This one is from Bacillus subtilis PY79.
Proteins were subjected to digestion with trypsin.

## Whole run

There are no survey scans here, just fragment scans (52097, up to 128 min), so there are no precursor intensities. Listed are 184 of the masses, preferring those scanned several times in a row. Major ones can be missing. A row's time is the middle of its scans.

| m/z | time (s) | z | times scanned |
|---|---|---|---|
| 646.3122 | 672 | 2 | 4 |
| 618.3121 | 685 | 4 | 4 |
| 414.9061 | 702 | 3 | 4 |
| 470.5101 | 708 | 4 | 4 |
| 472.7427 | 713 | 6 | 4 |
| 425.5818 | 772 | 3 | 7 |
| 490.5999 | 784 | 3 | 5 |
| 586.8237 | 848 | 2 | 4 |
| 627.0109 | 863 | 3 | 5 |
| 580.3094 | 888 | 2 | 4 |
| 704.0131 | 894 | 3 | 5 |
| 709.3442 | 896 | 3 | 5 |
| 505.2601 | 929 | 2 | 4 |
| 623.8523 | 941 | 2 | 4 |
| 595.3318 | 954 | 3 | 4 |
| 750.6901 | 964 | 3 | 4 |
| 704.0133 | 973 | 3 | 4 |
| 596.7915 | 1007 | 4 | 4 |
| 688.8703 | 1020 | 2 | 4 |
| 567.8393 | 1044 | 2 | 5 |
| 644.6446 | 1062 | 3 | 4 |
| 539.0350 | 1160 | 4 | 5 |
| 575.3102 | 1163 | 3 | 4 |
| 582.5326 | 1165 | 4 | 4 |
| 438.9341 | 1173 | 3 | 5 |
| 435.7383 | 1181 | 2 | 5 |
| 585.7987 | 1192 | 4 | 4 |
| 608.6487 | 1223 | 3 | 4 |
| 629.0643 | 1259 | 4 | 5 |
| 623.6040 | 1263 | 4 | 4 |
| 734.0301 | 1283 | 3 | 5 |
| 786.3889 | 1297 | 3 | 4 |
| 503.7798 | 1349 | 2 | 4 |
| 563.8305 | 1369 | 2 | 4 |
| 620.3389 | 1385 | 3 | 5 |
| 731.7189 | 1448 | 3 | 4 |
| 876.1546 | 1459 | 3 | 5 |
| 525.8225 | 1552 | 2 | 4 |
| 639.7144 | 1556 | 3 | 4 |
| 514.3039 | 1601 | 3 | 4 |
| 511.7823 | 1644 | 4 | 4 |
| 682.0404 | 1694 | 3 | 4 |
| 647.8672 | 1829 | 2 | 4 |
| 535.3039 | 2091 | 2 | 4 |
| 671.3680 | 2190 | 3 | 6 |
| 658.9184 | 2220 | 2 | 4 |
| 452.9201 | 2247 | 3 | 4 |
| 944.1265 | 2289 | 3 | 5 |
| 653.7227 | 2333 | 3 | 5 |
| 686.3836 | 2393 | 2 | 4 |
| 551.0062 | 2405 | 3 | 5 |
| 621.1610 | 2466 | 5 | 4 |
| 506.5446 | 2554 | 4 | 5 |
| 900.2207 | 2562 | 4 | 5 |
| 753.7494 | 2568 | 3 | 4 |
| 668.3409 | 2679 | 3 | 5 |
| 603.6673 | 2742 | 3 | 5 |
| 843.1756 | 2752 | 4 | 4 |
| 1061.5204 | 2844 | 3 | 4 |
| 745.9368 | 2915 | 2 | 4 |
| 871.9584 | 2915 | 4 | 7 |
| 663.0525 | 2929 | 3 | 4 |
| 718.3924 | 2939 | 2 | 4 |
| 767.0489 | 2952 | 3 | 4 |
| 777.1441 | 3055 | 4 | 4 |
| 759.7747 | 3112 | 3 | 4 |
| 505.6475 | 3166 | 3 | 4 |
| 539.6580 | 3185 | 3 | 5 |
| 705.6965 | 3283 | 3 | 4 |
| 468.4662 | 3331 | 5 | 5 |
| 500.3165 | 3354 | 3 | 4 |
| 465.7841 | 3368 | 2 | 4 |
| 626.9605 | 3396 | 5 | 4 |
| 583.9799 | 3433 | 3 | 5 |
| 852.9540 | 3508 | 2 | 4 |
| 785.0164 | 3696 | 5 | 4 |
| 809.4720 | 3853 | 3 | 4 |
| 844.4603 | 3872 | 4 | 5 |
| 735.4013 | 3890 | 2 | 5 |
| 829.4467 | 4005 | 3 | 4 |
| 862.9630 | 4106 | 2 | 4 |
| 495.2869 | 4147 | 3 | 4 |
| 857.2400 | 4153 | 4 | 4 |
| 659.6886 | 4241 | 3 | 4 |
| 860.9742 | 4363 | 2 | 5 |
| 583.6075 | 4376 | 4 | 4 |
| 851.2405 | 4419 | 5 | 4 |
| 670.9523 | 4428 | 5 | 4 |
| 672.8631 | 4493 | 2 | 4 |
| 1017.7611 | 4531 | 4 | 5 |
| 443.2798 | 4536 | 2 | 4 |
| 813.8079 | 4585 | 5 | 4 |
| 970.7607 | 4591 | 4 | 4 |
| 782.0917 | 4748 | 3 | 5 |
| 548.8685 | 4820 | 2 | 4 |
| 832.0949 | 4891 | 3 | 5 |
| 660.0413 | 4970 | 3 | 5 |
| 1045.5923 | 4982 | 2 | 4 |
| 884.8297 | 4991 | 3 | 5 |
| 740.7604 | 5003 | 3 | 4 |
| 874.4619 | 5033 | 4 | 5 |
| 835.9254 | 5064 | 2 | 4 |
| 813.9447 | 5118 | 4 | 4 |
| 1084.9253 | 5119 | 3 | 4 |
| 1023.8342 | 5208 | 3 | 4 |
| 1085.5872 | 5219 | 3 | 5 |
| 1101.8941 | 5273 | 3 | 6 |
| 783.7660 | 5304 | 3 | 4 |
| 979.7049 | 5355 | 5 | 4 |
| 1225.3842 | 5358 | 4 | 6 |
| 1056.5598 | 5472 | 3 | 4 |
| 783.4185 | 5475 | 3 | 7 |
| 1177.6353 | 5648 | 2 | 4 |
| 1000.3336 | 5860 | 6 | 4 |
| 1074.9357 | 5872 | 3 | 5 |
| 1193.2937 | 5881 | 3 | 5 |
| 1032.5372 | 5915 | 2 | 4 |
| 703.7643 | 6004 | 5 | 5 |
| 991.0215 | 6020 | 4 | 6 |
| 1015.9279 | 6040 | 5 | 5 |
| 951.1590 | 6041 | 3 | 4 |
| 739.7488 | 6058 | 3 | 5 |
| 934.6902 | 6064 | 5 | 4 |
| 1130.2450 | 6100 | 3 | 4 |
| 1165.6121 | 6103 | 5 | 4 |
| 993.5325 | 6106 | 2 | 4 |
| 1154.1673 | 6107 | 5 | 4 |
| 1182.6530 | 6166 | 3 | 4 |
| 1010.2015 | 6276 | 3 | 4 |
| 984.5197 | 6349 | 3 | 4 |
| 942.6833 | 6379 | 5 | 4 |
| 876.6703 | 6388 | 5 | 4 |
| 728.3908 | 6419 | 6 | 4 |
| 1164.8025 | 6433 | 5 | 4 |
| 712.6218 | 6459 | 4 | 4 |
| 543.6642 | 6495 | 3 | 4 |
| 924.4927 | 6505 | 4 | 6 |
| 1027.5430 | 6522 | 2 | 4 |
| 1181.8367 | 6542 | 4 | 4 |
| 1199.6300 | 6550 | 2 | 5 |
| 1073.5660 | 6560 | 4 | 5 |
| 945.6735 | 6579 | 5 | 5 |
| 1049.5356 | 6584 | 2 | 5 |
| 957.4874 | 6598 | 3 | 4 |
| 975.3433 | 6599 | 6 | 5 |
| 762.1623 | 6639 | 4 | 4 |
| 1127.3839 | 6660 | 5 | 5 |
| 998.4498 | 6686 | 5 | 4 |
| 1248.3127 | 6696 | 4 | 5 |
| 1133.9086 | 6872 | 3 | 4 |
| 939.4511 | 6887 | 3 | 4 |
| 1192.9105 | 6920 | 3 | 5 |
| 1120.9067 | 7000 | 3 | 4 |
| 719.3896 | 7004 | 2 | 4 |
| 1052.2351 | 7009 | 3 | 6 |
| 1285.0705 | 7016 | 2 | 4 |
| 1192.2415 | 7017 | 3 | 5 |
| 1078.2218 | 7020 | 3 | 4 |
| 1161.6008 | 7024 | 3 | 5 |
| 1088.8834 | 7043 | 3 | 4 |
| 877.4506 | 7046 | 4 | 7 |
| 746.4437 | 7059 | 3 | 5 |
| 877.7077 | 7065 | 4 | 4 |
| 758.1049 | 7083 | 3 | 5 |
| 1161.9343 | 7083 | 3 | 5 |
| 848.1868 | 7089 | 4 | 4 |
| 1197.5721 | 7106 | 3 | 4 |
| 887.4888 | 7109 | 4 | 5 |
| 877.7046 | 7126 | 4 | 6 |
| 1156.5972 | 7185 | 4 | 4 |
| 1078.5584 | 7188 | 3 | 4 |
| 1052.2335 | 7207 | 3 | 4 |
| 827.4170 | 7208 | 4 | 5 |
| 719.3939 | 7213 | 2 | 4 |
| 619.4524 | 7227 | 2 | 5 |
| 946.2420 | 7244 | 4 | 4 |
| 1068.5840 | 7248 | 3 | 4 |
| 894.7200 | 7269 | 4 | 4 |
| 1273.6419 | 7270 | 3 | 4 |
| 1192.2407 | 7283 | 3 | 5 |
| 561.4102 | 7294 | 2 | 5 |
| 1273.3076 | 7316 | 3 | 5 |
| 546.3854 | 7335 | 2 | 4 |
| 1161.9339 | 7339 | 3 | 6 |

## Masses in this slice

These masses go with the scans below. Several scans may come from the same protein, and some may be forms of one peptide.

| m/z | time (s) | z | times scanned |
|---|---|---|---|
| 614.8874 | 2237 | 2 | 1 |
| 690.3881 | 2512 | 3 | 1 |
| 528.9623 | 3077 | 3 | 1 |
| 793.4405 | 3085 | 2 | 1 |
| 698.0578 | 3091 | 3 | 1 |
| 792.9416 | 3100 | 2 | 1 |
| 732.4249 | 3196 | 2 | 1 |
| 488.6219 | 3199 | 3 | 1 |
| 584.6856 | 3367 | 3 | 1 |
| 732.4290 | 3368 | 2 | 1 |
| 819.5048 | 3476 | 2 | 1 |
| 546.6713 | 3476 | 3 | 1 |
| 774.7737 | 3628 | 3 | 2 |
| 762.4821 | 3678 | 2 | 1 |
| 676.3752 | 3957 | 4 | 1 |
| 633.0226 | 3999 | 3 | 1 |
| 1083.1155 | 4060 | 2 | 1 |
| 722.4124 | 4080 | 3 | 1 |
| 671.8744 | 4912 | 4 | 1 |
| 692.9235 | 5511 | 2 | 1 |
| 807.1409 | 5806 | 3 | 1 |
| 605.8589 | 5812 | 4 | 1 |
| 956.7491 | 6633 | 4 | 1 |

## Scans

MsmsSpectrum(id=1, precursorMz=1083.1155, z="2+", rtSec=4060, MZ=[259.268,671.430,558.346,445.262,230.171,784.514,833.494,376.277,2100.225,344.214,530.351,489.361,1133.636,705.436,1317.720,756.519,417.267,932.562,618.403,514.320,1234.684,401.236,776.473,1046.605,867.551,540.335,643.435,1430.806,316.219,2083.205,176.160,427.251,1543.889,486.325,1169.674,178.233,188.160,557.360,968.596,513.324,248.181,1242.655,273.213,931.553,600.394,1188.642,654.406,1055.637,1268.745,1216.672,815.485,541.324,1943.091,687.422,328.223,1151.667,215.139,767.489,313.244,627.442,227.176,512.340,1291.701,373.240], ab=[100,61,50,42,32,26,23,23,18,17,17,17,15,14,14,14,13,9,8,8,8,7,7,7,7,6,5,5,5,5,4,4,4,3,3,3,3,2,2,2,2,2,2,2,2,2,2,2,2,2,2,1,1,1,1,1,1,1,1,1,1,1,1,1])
What it could be:
- (+229.16)-NTILIM(+15.99)TSNVGASELK(+229.16) (confidence 99%)
From: Negative regulator of genetic competence ClpC/MecB (clpC, P37571)
Explained peaks:
376.277 → y1
489.361 → y2
618.403 → y3
705.436 → y4
776.473 → y5
833.494 → y6
932.562 → y7
1046.605 → y8
1133.636 → y9
1234.684 → y10
344.214 → b1
445.262 → b2
558.346 → b3
671.430 → b4
784.514 → b5
931.553 → b6
600.394 → y3-H2O
687.422 → y4-H2O
815.485 → y6-H2O
1216.672 → y10-H2O
1317.720 → y11-CH4SO
1430.806 → y12-CH4SO
1543.889 → y13-CH4SO
427.251 → b2-H2O
540.335 → b3-H2O
541.324 → b3-NH3
654.406 → b4-NH3
767.489 → b5-NH3
867.551 → b6-CH4SO
968.596 → b7-CH4SO
1055.637 → b8-CH4SO
1169.674 → b9-CH4SO
1268.745 → b10-CH4SO
316.219 → a1
417.267 → a2
530.351 → a3
643.435 → a4
756.519 → a5
215.139 → internal-TI
227.176 → internal-IL
328.223 → internal-TIL
230.171 → tag ion

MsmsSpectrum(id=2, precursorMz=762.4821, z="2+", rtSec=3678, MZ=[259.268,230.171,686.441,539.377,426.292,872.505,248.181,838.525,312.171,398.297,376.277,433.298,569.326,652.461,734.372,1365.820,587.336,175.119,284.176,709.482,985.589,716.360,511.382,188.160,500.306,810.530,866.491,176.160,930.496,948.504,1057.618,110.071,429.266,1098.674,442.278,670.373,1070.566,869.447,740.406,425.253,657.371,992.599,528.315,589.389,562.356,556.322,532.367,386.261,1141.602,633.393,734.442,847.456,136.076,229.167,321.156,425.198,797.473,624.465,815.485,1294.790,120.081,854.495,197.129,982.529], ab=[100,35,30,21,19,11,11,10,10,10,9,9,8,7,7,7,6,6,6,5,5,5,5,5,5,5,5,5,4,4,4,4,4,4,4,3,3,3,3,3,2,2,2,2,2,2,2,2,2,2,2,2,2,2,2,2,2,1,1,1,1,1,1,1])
What it could be:
- (+229.16)-PVLIGEPGVGK(+229.16) (confidence 99%)
From: Negative regulator of genetic competence ClpC/MecB (clpC, P37571) (or a close relative)
Explained peaks:
376.277 → y1
433.298 → y2
532.367 → y3
589.389 → y4
686.441 → y5
815.485 → y6
872.505 → y7
985.589 → y8
1098.674 → y9
426.292 → b2
539.377 → b3
652.461 → b4
709.482 → b5
838.525 → b6
992.599 → b8
797.473 → y6-H2O
854.495 → y7-H2O
398.297 → a2
511.382 → a3
624.465 → a4
810.530 → a6
230.171 → tag ion

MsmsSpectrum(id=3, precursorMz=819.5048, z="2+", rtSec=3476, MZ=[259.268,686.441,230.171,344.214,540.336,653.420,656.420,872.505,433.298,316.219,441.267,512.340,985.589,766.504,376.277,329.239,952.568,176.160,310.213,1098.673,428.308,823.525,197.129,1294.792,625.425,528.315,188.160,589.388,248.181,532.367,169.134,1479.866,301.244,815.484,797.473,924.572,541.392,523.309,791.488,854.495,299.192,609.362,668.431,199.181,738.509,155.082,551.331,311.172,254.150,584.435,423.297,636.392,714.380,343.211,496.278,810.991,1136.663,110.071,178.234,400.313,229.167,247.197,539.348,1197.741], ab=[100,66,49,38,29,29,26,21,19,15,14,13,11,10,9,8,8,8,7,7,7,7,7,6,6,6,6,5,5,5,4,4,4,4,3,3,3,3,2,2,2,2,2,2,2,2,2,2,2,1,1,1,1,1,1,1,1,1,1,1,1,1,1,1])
Against scan 2, the neutral mass is about 114.05 Da heavier. Recurring here: that scan's y2, y3, y4, y5, y6, y7, y8 and y9. Shifted by that mass: that scan's b2 to 540.336 (b3 here), b3 to 653.420 (b4 here), b4 to 766.504 (b5 here), b5 to 823.525 (b6 here), b6 to 952.568 (b7 here).
What it could be:
- (+229.16)-NPVLIGEPGVGK(+229.16) (confidence 99%)
From: Negative regulator of genetic competence ClpC/MecB (clpC, P37571) (or a close relative)
Explained peaks:
376.277 → y1
433.298 → y2
532.367 → y3
589.388 → y4
686.441 → y5
815.484 → y6
872.505 → y7
985.589 → y8
1098.673 → y9
1197.741 → y10
1294.792 → y11
344.214 → b1
441.267 → b2
540.336 → b3
653.420 → b4
766.504 → b5
823.525 → b6
952.568 → b7
797.473 → y6-H2O
854.495 → y7-H2O
523.309 → b3-NH3
636.392 → b4-NH3
316.219 → a1
512.340 → a3
625.425 → a4
738.509 → a5
924.572 → a7
810.991 → parent-NH3^2+
155.082 → internal-PG
169.134 → internal-PV-CO
197.129 → internal-PV
254.150 → internal-PGV
310.213 → internal-PVL
311.172 → internal-PGVG
423.297 → internal-PVLI
609.362 → internal-PVLIGE
230.171 → tag ion

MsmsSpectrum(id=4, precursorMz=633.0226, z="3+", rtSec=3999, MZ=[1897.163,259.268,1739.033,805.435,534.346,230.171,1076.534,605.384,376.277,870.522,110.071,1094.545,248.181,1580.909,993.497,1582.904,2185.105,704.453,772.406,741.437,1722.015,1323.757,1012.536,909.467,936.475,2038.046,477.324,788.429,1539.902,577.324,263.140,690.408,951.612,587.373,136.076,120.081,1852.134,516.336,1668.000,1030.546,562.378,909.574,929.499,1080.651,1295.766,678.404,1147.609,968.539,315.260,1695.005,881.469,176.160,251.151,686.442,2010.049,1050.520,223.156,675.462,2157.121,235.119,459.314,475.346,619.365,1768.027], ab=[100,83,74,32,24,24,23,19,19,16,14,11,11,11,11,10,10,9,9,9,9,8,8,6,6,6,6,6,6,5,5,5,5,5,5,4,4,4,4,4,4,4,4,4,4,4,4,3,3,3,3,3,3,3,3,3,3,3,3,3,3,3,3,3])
What it could be:
- (+229.16)-VM(+15.99)TLDMGTVVAGTK(+229.16) (confidence 99%)
From: Negative regulator of genetic competence ClpC/MecB (clpC, P37571)
Explained peaks:
376.277 → y1
477.324 → y2
534.346 → y3
605.384 → y4
704.453 → y5
577.324 → b3
690.408 → b4
805.435 → b5
936.475 → b6
993.497 → b7
1094.545 → b8
459.314 → y2-H2O
516.336 → y3-H2O
587.373 → y4-H2O
686.442 → y5-H2O
741.437 → b5-CH4SO
929.499 → b7-CH4SO
1030.546 → b8-CH4SO
1076.534 → b8-H2O
230.171 → tag ion

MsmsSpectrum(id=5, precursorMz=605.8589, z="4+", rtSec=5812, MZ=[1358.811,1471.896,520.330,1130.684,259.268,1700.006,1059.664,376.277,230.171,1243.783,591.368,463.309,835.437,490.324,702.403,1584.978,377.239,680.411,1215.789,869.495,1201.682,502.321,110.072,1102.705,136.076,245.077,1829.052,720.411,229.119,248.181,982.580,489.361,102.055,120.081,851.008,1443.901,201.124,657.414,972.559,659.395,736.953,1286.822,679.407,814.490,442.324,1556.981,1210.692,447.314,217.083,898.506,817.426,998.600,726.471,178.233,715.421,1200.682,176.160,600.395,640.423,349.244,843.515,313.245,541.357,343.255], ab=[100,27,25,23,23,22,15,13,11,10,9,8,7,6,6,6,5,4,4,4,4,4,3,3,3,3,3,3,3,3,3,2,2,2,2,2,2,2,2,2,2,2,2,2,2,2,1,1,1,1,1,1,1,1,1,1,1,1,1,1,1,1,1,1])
What it could be:
- (+229.16)-FLPDK(+229.16)AIDLIDEAGSK(+229.16) picked at isotope +1 (confidence 99%)
From: Negative regulator of genetic competence ClpC/MecB (clpC, P37571)
Explained peaks:
376.277 → y1
463.309 → y2
520.330 → y3
591.368 → y4
720.411 → y5
835.437 → y6
377.239 → b1
490.324 → b2
702.403 → b4
1059.664 → b5
1243.783 → b7
1358.811 → b8
1471.896 → b9
1584.978 → b10
1700.006 → b11
1829.052 → b12
502.321 → y3-H2O
817.426 → y6-H2O
349.244 → a1
1215.789 → a7
1443.901 → a9
1556.981 → a10
201.124 → internal-ID-CO
217.083 → internal-DE-CO
229.119 → internal-ID
245.077 → internal-DE
657.414 → internal-DK(+229.16)AI
869.495 → internal-PDK(+229.16)AID
102.055 → immonium E
120.081 → immonium F
230.171 → tag ion

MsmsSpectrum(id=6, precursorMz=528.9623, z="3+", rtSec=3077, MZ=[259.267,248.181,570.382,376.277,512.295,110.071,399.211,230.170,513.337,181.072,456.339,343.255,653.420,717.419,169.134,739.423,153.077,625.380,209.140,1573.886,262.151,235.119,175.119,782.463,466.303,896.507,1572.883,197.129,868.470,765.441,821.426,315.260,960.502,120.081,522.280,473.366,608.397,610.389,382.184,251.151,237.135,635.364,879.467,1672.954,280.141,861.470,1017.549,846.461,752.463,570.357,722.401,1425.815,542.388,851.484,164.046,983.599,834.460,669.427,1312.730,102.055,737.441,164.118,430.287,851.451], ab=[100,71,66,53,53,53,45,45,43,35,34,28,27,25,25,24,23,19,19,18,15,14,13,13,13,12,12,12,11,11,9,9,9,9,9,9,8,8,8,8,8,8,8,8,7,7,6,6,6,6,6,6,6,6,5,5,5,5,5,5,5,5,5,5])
What it could be:
- (+229.16)-LLNM(+15.99)ENILHSR (confidence 99%)
From: Negative regulator of genetic competence ClpC/MecB (clpC, P37571)
Explained peaks:
175.119 → y1
262.151 → y2
399.211 → y3
512.295 → y4
625.380 → y5
739.423 → y6
868.470 → y7
343.255 → b1
456.339 → b2
570.382 → b3
717.419 → b4
846.461 → b5
960.502 → b6
382.184 → y3-NH3
722.401 → y6-NH3
653.420 → b4-CH4SO
782.463 → b5-CH4SO
896.507 → b6-CH4SO
315.260 → a1
542.388 → a3
102.055 → immonium E
110.071 → immonium H
230.170 → tag ion

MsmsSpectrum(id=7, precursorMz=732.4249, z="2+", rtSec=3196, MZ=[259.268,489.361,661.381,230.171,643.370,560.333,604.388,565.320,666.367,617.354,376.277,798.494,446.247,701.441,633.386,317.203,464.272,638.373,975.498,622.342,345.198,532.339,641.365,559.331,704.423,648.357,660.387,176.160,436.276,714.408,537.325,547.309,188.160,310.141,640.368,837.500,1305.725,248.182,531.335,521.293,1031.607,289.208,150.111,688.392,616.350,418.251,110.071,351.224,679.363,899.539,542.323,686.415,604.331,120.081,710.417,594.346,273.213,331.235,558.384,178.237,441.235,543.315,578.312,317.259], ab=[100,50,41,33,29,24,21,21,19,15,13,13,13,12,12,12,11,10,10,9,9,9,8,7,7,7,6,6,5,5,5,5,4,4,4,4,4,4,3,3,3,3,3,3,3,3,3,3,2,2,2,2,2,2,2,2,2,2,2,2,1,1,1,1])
What it could be:
- (+229.16)-SFTTPPN(+0.98)LK(+229.16) (confidence 99%)
From: Negative regulator of genetic competence ClpC/MecB (clpC, P37571)
Explained peaks:
376.277 → y1
489.361 → y2
604.388 → y3
701.441 → y4
351.224 → y4^2+
798.494 → y5
899.539 → y6
317.203 → b1
464.272 → b2
565.320 → b3
666.367 → b4
975.498 → b7
547.309 → b3-H2O
648.357 → b4-H2O
289.208 → a1
436.276 → a2
537.325 → a3
638.373 → a4
310.141 → internal-PPN(+0.98)
120.081 → immonium F
230.171 → tag ion

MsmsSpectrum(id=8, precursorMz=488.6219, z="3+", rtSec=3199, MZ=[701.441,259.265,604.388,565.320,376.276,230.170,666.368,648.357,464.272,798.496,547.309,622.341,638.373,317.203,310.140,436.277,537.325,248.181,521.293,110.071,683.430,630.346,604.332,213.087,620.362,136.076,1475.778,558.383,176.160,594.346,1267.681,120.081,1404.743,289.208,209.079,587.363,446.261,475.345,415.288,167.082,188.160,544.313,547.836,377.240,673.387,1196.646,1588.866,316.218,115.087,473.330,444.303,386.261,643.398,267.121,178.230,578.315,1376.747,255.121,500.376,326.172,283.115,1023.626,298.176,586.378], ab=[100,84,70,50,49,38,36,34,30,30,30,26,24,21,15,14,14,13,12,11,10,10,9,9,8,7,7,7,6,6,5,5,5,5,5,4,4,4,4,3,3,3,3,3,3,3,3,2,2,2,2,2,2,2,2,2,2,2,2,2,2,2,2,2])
The same neutral mass as scan 7, in a different charge state and at about the same time. The peaks in common include scan 7's b1, b2, b3, b4, y1, y3, y4 and y5.
What it could be:
- (+229.16)-SFTTPPN(+0.98)LK(+229.16) (confidence 90%)
From: Negative regulator of genetic competence ClpC/MecB (clpC, P37571)
Explained peaks:
376.276 → y1
604.388 → y3
701.441 → y4
798.496 → y5
317.203 → b1
464.272 → b2
565.320 → b3
666.368 → b4
586.378 → y3-H2O
587.363 → y3-NH3
683.430 → y4-H2O
446.261 → b2-H2O
547.309 → b3-H2O
648.357 → b4-H2O
289.208 → a1
436.277 → a2
537.325 → a3
638.373 → a4
213.087 → internal-PN(+0.98)
310.140 → internal-PPN(+0.98)
326.172 → internal-PN(+0.98)L
120.081 → immonium F
230.170 → tag ion

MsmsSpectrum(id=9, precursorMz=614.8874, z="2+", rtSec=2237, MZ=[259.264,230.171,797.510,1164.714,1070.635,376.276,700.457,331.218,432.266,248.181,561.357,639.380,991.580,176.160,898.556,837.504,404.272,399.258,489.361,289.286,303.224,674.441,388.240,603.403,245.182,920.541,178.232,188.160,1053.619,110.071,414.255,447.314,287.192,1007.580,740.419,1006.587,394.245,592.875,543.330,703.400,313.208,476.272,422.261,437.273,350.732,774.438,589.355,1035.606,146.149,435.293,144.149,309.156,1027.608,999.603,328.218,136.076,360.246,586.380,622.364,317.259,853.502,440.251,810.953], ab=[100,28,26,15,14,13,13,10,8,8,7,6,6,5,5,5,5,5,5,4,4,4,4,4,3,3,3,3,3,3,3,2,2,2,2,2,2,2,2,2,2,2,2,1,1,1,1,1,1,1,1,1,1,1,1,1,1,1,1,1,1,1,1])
Compared with scan 7, this peptide measures about 235.08 Da lighter. Recurring here: scan 7's y1 and y2. Shifted by that mass: that scan's b7 to 740.419 (b5 here).
What it could be:
- (+229.16)-TTPPNLK(+229.16) (confidence 99%)
From: Negative regulator of genetic competence ClpC/MecB (clpC, P37571)
Explained peaks:
376.276 → y1
489.361 → y2
603.403 → y3
700.457 → y4
350.732 → y4^2+
797.510 → y5
399.258 → y5^2+
898.556 → y6
331.218 → b1
432.266 → b2
740.419 → b5
853.502 → b6
586.380 → y3-NH3
414.255 → b2-H2O
303.224 → a1
404.272 → a2
309.156 → internal-PPN
230.171 → tag ion

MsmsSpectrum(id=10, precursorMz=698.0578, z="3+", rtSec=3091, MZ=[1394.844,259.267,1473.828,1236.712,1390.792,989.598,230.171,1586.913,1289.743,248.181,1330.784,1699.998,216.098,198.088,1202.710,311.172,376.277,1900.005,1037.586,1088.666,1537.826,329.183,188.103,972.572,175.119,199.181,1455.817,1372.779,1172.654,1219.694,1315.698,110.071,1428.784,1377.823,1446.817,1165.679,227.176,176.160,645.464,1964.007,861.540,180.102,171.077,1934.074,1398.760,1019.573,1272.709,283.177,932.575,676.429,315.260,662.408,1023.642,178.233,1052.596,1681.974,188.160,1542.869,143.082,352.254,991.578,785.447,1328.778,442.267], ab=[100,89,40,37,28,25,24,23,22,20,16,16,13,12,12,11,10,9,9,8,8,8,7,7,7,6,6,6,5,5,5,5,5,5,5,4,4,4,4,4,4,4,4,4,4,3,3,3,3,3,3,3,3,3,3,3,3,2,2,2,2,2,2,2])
What it could be:
- NTILIM(+15.99)TSNVGASELK(+229.16)R (confidence 99%)
From: Negative regulator of genetic competence ClpC/MecB (clpC, P37571)
Explained peaks:
175.119 → y1
645.464 → y3
861.540 → y5
932.575 → y6
989.598 → y7
1088.666 → y8
1202.710 → y9
1289.743 → y10
1390.792 → y11
1537.826 → y12
216.098 → b2
329.183 → b3
442.267 → b4
972.572 → y7-NH3
1272.709 → y10-NH3
1372.779 → y11-H2O
1473.828 → y12-CH4SO
1586.913 → y13-CH4SO
1699.998 → y14-CH4SO
198.088 → b2-H2O
311.172 → b3-H2O
188.103 → a2
230.171 → tag ion

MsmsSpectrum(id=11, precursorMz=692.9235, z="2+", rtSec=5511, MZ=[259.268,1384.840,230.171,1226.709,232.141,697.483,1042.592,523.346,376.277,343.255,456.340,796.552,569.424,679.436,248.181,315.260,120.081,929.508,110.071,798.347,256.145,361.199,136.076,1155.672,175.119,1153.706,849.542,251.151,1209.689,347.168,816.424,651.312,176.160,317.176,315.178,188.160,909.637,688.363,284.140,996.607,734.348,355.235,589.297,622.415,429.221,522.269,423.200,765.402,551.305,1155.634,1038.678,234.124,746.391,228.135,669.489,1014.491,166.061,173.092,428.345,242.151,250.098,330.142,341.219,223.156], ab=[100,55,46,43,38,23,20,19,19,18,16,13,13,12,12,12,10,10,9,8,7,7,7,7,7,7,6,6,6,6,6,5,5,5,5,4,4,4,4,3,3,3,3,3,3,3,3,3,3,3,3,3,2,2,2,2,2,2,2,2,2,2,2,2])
What it could be:
- (+229.16)-ILLQVLEDGR (confidence 99%)
From: Negative regulator of genetic competence ClpC/MecB (clpC, P37571)
Explained peaks:
175.119 → y1
232.141 → y2
347.168 → y3
589.297 → y5
688.363 → y6
816.424 → y7
929.508 → y8
1042.592 → y9
343.255 → b1
456.340 → b2
569.424 → b3
697.483 → b4
796.552 → b5
909.637 → b6
1038.678 → b7
1153.706 → b8
330.142 → y3-NH3
315.260 → a1
428.345 → a2
669.489 → a4
1384.840 → parent
341.219 → internal-LQV
355.235 → internal-LLQ
230.171 → tag ion

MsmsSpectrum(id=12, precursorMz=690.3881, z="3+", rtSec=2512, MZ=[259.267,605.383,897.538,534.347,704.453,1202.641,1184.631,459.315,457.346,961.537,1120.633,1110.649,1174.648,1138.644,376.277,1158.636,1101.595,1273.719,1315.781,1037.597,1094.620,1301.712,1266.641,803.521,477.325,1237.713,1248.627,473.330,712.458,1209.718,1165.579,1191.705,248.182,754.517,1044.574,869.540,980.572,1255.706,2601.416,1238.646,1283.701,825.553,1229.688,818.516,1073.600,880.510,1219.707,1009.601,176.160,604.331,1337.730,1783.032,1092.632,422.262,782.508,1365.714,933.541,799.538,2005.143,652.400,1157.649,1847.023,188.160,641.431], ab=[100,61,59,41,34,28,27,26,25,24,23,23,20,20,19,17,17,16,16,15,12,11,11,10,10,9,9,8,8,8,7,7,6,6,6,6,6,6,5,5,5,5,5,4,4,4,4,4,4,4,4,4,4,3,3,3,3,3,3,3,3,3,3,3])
Relative to scan 4, this peptide measures about 172.10 Da heavier. Recurring here: scan 4's y1, y2, y3, y4 and y5. Moved by the same mass: scan 4's b8 to 1266.641 (b9 here).
What it could be:
- (+229.16)-RVM(+15.99)TLDM(+15.99)GTVVAGTK(+229.16) (confidence 99%)
From: Negative regulator of genetic competence ClpC/MecB (clpC, P37571)
Explained peaks:
376.277 → y1
477.325 → y2
534.347 → y3
605.383 → y4
704.453 → y5
803.521 → y6
961.537 → b6
1266.641 → b9
1365.714 → b10
459.315 → y2-H2O
782.508 → b5-CH4SO
897.538 → b6-CH4SO
1044.574 → b7-CH4SO
1101.595 → b8-CH4SO
1202.641 → b9-CH4SO
1248.627 → b9-H2O
1301.712 → b10-CH4SO
457.346 → a2
933.541 → a6
1238.646 → a9

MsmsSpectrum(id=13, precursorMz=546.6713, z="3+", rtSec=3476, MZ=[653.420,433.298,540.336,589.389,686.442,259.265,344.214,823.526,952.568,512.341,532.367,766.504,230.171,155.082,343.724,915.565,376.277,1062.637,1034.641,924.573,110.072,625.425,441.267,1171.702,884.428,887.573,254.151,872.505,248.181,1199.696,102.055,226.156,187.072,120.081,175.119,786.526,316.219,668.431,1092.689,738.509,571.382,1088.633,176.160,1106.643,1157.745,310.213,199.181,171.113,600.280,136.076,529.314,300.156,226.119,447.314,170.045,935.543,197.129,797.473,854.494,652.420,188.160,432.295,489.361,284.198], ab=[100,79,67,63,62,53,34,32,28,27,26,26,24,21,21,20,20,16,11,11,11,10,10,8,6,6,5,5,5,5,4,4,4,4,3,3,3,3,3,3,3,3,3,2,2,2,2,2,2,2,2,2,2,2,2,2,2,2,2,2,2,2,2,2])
Same neutral mass as scan 3, in a different charge state and at about the same time. Shared peaks include that scan's b6, b7, y1, y2, y3, y4, y5 and y7.
What it could be:
- (+229.16)-NPVLIGEPGVGK(+229.16) (confidence 99%)
From: Negative regulator of genetic competence ClpC/MecB (clpC, P37571) (or a close relative)
Explained peaks:
376.277 → y1
433.298 → y2
532.367 → y3
589.389 → y4
686.442 → y5
343.724 → y5^2+
872.505 → y7
344.214 → b1
441.267 → b2
540.336 → b3
653.420 → b4
766.504 → b5
823.526 → b6
952.568 → b7
1106.643 → b9
571.382 → y4-H2O
797.473 → y6-H2O
854.494 → y7-H2O
935.543 → b7-NH3
1088.633 → b9-H2O
316.219 → a1
512.341 → a3
625.425 → a4
738.509 → a5
924.573 → a7
155.082 → internal-PG
171.113 → internal-IG
187.072 → internal-GE
197.129 → internal-PV
254.151 → internal-PGV
284.198 → internal-LIG
300.156 → internal-IGE
310.213 → internal-PVL
102.055 → immonium E
230.171 → tag ion

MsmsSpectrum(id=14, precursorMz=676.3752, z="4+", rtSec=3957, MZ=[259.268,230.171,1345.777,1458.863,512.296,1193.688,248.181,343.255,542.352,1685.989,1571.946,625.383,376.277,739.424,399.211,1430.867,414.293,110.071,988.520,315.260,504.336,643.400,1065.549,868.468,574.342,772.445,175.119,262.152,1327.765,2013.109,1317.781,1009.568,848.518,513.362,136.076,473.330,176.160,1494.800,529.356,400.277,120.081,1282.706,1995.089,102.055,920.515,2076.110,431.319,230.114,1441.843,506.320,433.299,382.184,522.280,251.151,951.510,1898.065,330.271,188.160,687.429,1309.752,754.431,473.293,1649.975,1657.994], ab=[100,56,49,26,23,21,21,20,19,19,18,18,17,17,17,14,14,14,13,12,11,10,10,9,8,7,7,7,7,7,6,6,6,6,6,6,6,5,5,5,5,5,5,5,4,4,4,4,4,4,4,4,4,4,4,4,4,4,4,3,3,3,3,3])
What it could be:
- (+229.16)-IAQTETDK(+229.16)LLNM(+15.99)ENILHSR picked at isotope +2 (confidence 99%)
From: Negative regulator of genetic competence ClpC/MecB (clpC, P37571)
Explained peaks:
175.119 → y1
262.152 → y2
399.211 → y3
512.296 → y4
625.383 → y5
739.424 → y6
868.468 → y7
343.255 → b1
414.293 → b2
542.352 → b3
643.400 → b4
772.445 → b5
988.520 → b7
1345.777 → b8
1458.863 → b9
1571.946 → b10
1685.989 → b11
2076.110 → b14
382.184 → y3-NH3
951.510 → y8-CH4SO
1065.549 → y9-CH4SO
754.431 → b5-H2O
1327.765 → b8-H2O
1441.843 → b9-NH3
1898.065 → b13-CH4SO
315.260 → a1
1317.781 → a8
1430.867 → a9
1657.994 → a11
230.114 → internal-QT
251.151 → internal-LH
473.293 → internal-DK(+229.16)
574.342 → internal-TDK(+229.16)
687.429 → internal-TDK(+229.16)L
102.055 → immonium E
110.071 → immonium H
230.171 → tag ion

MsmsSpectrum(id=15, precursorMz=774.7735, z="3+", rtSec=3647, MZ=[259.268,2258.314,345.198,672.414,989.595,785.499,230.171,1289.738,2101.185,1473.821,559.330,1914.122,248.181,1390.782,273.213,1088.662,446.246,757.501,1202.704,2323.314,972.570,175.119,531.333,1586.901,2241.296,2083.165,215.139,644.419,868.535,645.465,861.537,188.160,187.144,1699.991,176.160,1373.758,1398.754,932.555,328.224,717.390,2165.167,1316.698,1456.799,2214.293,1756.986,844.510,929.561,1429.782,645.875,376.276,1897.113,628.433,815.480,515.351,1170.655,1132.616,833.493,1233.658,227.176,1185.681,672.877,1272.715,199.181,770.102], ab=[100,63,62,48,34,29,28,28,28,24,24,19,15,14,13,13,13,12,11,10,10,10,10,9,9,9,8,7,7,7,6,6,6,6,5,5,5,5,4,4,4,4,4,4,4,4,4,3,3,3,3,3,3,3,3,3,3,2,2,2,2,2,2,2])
Compared with scan 10, the neutral mass is about 230.15 Da heavier. Recurring here: that scan's y1, y3, y5, y7, y8, y9, y10 and y11. Moved by the same mass: that scan's b2 to 446.246, b3 to 559.330, b4 to 672.414.
What it could be:
- (+229.16)-N(+0.98)TILIM(+15.99)TSNVGASELK(+229.16)R (confidence 99%)
From: Negative regulator of genetic competence ClpC/MecB (clpC, P37571)
Explained peaks:
175.119 → y1
645.465 → y3
861.537 → y5
989.595 → y7
1088.662 → y8
1202.704 → y9
1289.738 → y10
1390.782 → y11
345.198 → b1
446.246 → b2
559.330 → b3
672.414 → b4
785.499 → b5
515.351 → y2-NH3
628.433 → y3-NH3
844.510 → y5-NH3
972.570 → y7-NH3
1185.681 → y9-NH3
1272.715 → y10-NH3
1373.758 → y11-NH3
1473.821 → y12-CH4SO
1586.901 → y13-CH4SO
1699.991 → y14-CH4SO
1914.122 → y16-CH4SO
868.535 → b6-CH4SO
1170.655 → b9-CH4SO
1316.698 → b10-NH3
531.333 → a3
644.419 → a4
757.501 → a5
187.144 → internal-TI-CO
199.181 → internal-IL-CO
215.139 → internal-TI
227.176 → internal-IL
328.224 → internal-TIL
230.171 → tag ion

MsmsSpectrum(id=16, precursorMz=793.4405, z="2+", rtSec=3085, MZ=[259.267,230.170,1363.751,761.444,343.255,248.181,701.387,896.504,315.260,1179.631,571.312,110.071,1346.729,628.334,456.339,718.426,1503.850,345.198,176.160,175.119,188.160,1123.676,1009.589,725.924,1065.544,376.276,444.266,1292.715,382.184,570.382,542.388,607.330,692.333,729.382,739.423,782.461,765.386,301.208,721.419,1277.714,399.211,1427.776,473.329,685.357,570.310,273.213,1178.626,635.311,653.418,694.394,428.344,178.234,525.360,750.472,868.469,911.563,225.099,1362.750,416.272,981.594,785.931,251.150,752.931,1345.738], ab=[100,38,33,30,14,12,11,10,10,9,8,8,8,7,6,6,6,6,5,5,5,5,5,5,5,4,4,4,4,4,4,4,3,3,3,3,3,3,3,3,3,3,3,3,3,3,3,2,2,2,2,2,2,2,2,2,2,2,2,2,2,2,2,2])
What it could be:
- (+229.16)-LLNM(+15.99)ENILHSR picked at isotope +1 (confidence 85%)
From: Negative regulator of genetic competence ClpC/MecB (clpC, P37571)
Explained peaks:
175.119 → y1
399.211 → y3
739.423 → y6
868.469 → y7
343.255 → b1
456.339 → b2
570.382 → b3
382.184 → y3-NH3
1065.544 → y9-CH4SO
1178.626 → y10-CH4SO
653.418 → b4-CH4SO
782.461 → b5-CH4SO
896.504 → b6-CH4SO
1009.589 → b7-CH4SO
315.260 → a1
428.344 → a2
542.388 → a3
110.071 → immonium H
230.170 → tag ion
1179.631 → y10-CH4SO isotope

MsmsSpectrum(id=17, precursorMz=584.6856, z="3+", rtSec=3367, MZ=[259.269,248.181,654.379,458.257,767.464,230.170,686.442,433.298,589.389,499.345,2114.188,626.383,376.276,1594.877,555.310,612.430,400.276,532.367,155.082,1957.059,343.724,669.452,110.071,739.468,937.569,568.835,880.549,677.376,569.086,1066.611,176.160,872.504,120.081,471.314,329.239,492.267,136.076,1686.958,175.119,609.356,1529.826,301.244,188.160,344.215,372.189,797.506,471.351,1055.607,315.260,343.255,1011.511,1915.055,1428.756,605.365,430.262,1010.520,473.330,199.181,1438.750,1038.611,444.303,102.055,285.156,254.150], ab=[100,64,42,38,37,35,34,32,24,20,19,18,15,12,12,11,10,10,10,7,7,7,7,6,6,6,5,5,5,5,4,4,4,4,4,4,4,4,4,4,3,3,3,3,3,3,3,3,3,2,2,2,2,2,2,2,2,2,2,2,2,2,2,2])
Compared with scan 3, this peptide measures about 114.04 Da heavier. Recurring here: scan 3's b1, y1, y2, y3, y4, y5 and y7. Moved by the same mass: that scan's b2 to 555.310 (b3 here), b3 to 654.379 (b4 here), b4 to 767.464 (b5 here), b5 to 880.549 (b6 here), b6 to 937.569 (b7 here).
What it could be:
- (+229.16)-NNPVLIGEPGVGK(+229.16) (confidence 99%)
From: Negative regulator of genetic competence ClpC/MecB (clpC, P37571) (or a close relative)
Explained peaks:
376.276 → y1
433.298 → y2
532.367 → y3
589.389 → y4
686.442 → y5
343.724 → y5^2+
872.504 → y7
344.215 → b1
458.257 → b2
555.310 → b3
654.379 → b4
767.464 → b5
880.549 → b6
937.569 → b7
1066.611 → b8
430.262 → a2
626.383 → a4
739.468 → a5
1038.611 → a8
254.150 → internal-PGV
102.055 → immonium E
230.170 → tag ion

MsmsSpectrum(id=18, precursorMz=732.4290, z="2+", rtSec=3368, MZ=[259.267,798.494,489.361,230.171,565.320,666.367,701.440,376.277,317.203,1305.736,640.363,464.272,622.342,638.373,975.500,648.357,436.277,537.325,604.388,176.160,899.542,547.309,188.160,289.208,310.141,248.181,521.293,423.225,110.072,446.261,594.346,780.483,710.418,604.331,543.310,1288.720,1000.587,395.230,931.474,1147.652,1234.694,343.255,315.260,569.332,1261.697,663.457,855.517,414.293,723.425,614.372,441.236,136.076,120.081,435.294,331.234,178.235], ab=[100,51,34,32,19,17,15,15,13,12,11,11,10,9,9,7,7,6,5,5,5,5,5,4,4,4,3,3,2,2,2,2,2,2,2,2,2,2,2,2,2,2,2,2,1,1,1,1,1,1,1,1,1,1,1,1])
Same neutral mass as scan 8, in a different charge state, but 3 min later. The peaks in common include scan 8's b1, b2, b3, b4, y1, y3, y4 and y5.
What it could be:
- (+229.16)-SFTTPPN(+0.98)LK(+229.16) (confidence 99%)
From: Negative regulator of genetic competence ClpC/MecB (clpC, P37571)
Explained peaks:
376.277 → y1
489.361 → y2
604.388 → y3
701.440 → y4
798.494 → y5
899.542 → y6
1000.587 → y7
1147.652 → y8
317.203 → b1
464.272 → b2
565.320 → b3
666.367 → b4
975.500 → b7
446.261 → b2-H2O
547.309 → b3-H2O
648.357 → b4-H2O
289.208 → a1
436.277 → a2
537.325 → a3
638.373 → a4
723.425 → parent-H2O^2+
310.141 → internal-PPN(+0.98)
423.225 → internal-PPN(+0.98)L
120.081 → immonium F
230.171 → tag ion

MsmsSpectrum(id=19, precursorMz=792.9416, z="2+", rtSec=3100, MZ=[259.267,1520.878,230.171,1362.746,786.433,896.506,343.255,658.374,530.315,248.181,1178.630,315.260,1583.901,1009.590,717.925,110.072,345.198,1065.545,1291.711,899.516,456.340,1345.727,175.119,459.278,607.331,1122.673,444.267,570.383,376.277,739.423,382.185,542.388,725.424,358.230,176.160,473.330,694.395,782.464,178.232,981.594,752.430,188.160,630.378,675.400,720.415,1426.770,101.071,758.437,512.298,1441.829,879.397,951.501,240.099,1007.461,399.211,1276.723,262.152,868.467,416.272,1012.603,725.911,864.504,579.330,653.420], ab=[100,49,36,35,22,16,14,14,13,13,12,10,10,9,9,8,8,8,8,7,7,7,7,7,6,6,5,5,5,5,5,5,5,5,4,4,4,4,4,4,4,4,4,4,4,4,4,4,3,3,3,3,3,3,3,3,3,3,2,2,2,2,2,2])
Same neutral mass as scan 6, in a different charge state and at about the same time. The peaks in common include that scan's b2, b3, y1, y2, y3, y4, y6 and y7.
What it could be:
- (+229.16)-LLNM(+15.99)ENILHSR (confidence 90%)
From: Negative regulator of genetic competence ClpC/MecB (clpC, P37571)
Explained peaks:
175.119 → y1
262.152 → y2
399.211 → y3
512.298 → y4
739.423 → y6
868.467 → y7
343.255 → b1
456.340 → b2
570.383 → b3
382.185 → y3-NH3
951.501 → y8-CH4SO
1065.545 → y9-CH4SO
1178.630 → y10-CH4SO
653.420 → b4-CH4SO
782.464 → b5-CH4SO
896.506 → b6-CH4SO
1009.590 → b7-CH4SO
1122.673 → b8-CH4SO
315.260 → a1
542.388 → a3
110.072 → immonium H
230.171 → tag ion

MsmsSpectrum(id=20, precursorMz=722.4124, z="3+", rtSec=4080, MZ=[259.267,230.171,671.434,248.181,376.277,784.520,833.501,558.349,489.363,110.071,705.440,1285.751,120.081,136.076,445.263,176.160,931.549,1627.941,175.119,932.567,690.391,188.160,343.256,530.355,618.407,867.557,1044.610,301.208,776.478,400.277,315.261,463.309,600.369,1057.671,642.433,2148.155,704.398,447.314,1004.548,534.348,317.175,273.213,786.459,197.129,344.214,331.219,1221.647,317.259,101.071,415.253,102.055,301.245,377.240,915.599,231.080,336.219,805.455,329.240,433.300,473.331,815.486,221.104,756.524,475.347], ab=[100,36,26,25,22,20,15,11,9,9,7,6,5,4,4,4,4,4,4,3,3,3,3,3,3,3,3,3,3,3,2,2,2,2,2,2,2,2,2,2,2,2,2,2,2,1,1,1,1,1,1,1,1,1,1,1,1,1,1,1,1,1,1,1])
Same neutral mass as scan 1, at another charge and at about the same time. Shared peaks include scan 1's b6, y1, y2, y3, y4, y5, y6 and y7.
What it could be:
- (+229.16)-NTILIM(+15.99)TSNVGASELK(+229.16) (confidence 99%)
From: Negative regulator of genetic competence ClpC/MecB (clpC, P37571)
Explained peaks:
376.277 → y1
489.363 → y2
618.407 → y3
705.440 → y4
776.478 → y5
833.501 → y6
932.567 → y7
344.214 → b1
445.263 → b2
558.349 → b3
671.434 → b4
784.520 → b5
931.549 → b6
815.486 → y6-H2O
867.557 → b6-CH4SO
530.355 → a3
756.524 → a5
102.055 → immonium E
230.171 → tag ion

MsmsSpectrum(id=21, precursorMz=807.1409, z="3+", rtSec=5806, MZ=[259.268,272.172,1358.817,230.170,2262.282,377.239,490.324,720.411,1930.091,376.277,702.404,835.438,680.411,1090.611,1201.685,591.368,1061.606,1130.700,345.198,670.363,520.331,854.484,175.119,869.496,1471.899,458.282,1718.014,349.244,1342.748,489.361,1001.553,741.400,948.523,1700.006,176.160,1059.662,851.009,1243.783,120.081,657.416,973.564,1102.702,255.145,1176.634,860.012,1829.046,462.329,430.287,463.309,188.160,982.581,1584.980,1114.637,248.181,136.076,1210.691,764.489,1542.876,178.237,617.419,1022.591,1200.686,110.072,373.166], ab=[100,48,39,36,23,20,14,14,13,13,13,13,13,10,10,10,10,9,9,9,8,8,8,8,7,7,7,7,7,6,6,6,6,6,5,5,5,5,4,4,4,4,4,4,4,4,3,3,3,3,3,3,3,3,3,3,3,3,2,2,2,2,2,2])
What it could be:
- (+229.16)-FLPDK(+229.16)AIDLIDEAGSK(+229.16) (confidence 99%)
From: Negative regulator of genetic competence ClpC/MecB (clpC, P37571)
Explained peaks:
376.277 → y1
463.309 → y2
520.331 → y3
591.368 → y4
720.411 → y5
835.438 → y6
948.523 → y7
1061.606 → y8
1176.634 → y9
1718.014 → y12
1930.091 → y14
377.239 → b1
490.324 → b2
702.404 → b4
1059.662 → b5
1130.700 → b6
1243.783 → b7
1358.817 → b8
1471.899 → b9
1584.980 → b10
1700.006 → b11
1829.046 → b12
1342.748 → y11-H2O
349.244 → a1
462.329 → a2
1102.702 → a6
657.416 → internal-DK(+229.16)AI
869.496 → internal-PDK(+229.16)AID
120.081 → immonium F
230.170 → tag ion

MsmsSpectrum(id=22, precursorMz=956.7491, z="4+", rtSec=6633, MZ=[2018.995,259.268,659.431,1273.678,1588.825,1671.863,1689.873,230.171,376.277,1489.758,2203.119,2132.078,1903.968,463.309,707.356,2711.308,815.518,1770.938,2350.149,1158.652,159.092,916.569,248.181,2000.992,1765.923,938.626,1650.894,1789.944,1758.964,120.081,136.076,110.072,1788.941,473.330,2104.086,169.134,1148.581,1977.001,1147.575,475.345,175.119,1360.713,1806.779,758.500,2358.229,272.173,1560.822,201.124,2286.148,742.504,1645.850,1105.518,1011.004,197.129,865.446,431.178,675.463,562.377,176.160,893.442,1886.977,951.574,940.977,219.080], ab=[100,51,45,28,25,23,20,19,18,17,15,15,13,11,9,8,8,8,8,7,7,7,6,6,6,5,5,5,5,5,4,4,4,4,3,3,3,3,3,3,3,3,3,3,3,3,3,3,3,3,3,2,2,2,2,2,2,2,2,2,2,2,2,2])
What it could be:
- (+229.16)-EK(+229.16)QGQEN(+0.98)SEVTVDDIAM(+15.99)VVSSWTGVPVSK(+229.16) (confidence 90%)
From: Negative regulator of genetic competence ClpC/MecB (clpC, P37571)
Explained peaks:
376.277 → y1
463.309 → y2
562.377 → y3
659.431 → y4
758.500 → y5
815.518 → y6
916.569 → y7
1158.652 → b6
1273.678 → b7
1360.713 → b8
1489.758 → b9
1588.825 → b10
1689.873 → b11
1788.941 → b12
1903.968 → b13
2018.995 → b14
2132.078 → b15
2203.119 → b16
2350.149 → b17
1671.863 → b11-H2O
1770.938 → b12-H2O
2000.992 → b14-H2O
2286.148 → b17-CH4SO
1560.822 → a10
2104.086 → a15
169.134 → internal-VP-CO
197.129 → internal-VP
201.124 → internal-VT
219.080 → internal-AM(+15.99)
431.178 → internal-N(+0.98)SEV
159.092 → immonium W
230.171 → tag ion
1789.944 → b12 isotope

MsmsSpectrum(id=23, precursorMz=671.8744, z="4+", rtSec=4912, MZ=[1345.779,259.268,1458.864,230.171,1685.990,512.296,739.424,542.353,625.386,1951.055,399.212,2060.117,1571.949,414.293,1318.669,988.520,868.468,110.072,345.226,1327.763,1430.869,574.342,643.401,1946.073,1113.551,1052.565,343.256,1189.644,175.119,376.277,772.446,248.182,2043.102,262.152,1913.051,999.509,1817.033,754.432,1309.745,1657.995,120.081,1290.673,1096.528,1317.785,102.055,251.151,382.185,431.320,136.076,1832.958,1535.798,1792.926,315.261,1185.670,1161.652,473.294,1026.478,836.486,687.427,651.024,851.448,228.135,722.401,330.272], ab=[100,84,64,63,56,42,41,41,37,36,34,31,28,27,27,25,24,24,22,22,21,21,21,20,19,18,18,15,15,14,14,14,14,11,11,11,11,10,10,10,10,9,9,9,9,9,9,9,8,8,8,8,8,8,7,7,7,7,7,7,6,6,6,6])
Relative to scan 19, the neutral mass is about 1099.60 Da heavier. Recurring here: scan 19's b1, y1, y2, y3, y4, y6 and y7.
What it could be:
- (+229.16)-IAQTETDK(+229.16)LLNMENILHSR (confidence 99%)
From: Negative regulator of genetic competence ClpC/MecB (clpC, P37571)
Explained peaks:
175.119 → y1
262.152 → y2
399.212 → y3
512.296 → y4
625.386 → y5
739.424 → y6
868.468 → y7
999.509 → y8
1113.551 → y9
1913.051 → y14
343.256 → b1
414.293 → b2
542.353 → b3
643.401 → b4
772.446 → b5
988.520 → b7
1345.779 → b8
1458.864 → b9
1571.949 → b10
1685.990 → b11
1817.033 → b12
1946.073 → b13
2060.117 → b14
382.185 → y3-NH3
722.401 → y6-NH3
851.448 → y7-NH3
1096.528 → y9-NH3
754.432 → b5-H2O
1327.763 → b8-H2O
2043.102 → b14-NH3
315.261 → a1
1317.785 → a8
1430.869 → a9
1657.995 → a11
228.135 → internal-LN
251.151 → internal-LH
473.294 → internal-DK(+229.16)
574.342 → internal-TDK(+229.16)
687.427 → internal-TDK(+229.16)L
102.055 → immonium E
110.072 → immonium H
230.171 → tag ion

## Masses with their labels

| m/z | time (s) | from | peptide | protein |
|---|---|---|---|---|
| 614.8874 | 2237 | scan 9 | (+229.16)-TTPPNLK(+229.16) | clpC |
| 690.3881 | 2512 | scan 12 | (+229.16)-RVM(+15.99)TLDM(+15.99)GTVVAGTK(+229.16) | clpC |
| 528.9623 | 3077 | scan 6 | (+229.16)-LLNM(+15.99)ENILHSR | clpC |
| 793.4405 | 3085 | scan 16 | (+229.16)-LLNM(+15.99)ENILHSR picked at isotope +1 | clpC |
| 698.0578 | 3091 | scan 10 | NTILIM(+15.99)TSNVGASELK(+229.16)R | clpC |
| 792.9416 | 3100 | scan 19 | (+229.16)-LLNM(+15.99)ENILHSR | clpC |
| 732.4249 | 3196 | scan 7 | (+229.16)-SFTTPPN(+0.98)LK(+229.16) | clpC |
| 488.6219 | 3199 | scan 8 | (+229.16)-SFTTPPN(+0.98)LK(+229.16) | clpC |
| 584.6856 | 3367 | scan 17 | (+229.16)-NNPVLIGEPGVGK(+229.16) | clpC (or a close relative) |
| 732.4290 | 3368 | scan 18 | (+229.16)-SFTTPPN(+0.98)LK(+229.16) | clpC |
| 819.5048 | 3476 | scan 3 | (+229.16)-NPVLIGEPGVGK(+229.16) | clpC (or a close relative) |
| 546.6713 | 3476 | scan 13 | (+229.16)-NPVLIGEPGVGK(+229.16) | clpC (or a close relative) |
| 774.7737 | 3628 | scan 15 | (+229.16)-N(+0.98)TILIM(+15.99)TSNVGASELK(+229.16)R | clpC |
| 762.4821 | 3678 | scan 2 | (+229.16)-PVLIGEPGVGK(+229.16) | clpC (or a close relative) |
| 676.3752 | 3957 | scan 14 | (+229.16)-IAQTETDK(+229.16)LLNM(+15.99)ENILHSR picked at isotope +2 | clpC |
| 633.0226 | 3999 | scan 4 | (+229.16)-VM(+15.99)TLDMGTVVAGTK(+229.16) | clpC |
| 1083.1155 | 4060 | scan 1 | (+229.16)-NTILIM(+15.99)TSNVGASELK(+229.16) | clpC |
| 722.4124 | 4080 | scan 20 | (+229.16)-NTILIM(+15.99)TSNVGASELK(+229.16) | clpC |
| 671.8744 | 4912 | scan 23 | (+229.16)-IAQTETDK(+229.16)LLNMENILHSR | clpC |
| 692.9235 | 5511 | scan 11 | (+229.16)-ILLQVLEDGR | clpC |
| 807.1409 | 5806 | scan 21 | (+229.16)-FLPDK(+229.16)AIDLIDEAGSK(+229.16) | clpC |
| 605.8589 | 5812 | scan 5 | (+229.16)-FLPDK(+229.16)AIDLIDEAGSK(+229.16) picked at isotope +1 | clpC |
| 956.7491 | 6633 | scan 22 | (+229.16)-EK(+229.16)QGQEN(+0.98)SEVTVDDIAM(+15.99)VVSSWTGVPVSK(+229.16) | clpC |

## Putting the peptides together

- Scans 1, 2, 3, 4, 5, 6, 7, 8, 9, 10, 11, 12, 13, 14, 15, 16, 17, 18, 19, 20, 21, 22 and 23: 14 peptides of Negative regulator of genetic competence ClpC/MecB (clpC, P37571). These scans cover residues 202-214, 238-252, 386-401, 406-414, 462-509, 629-638 and 651-667 of its 810 residues. 3 of the peptides could also come from a close relative.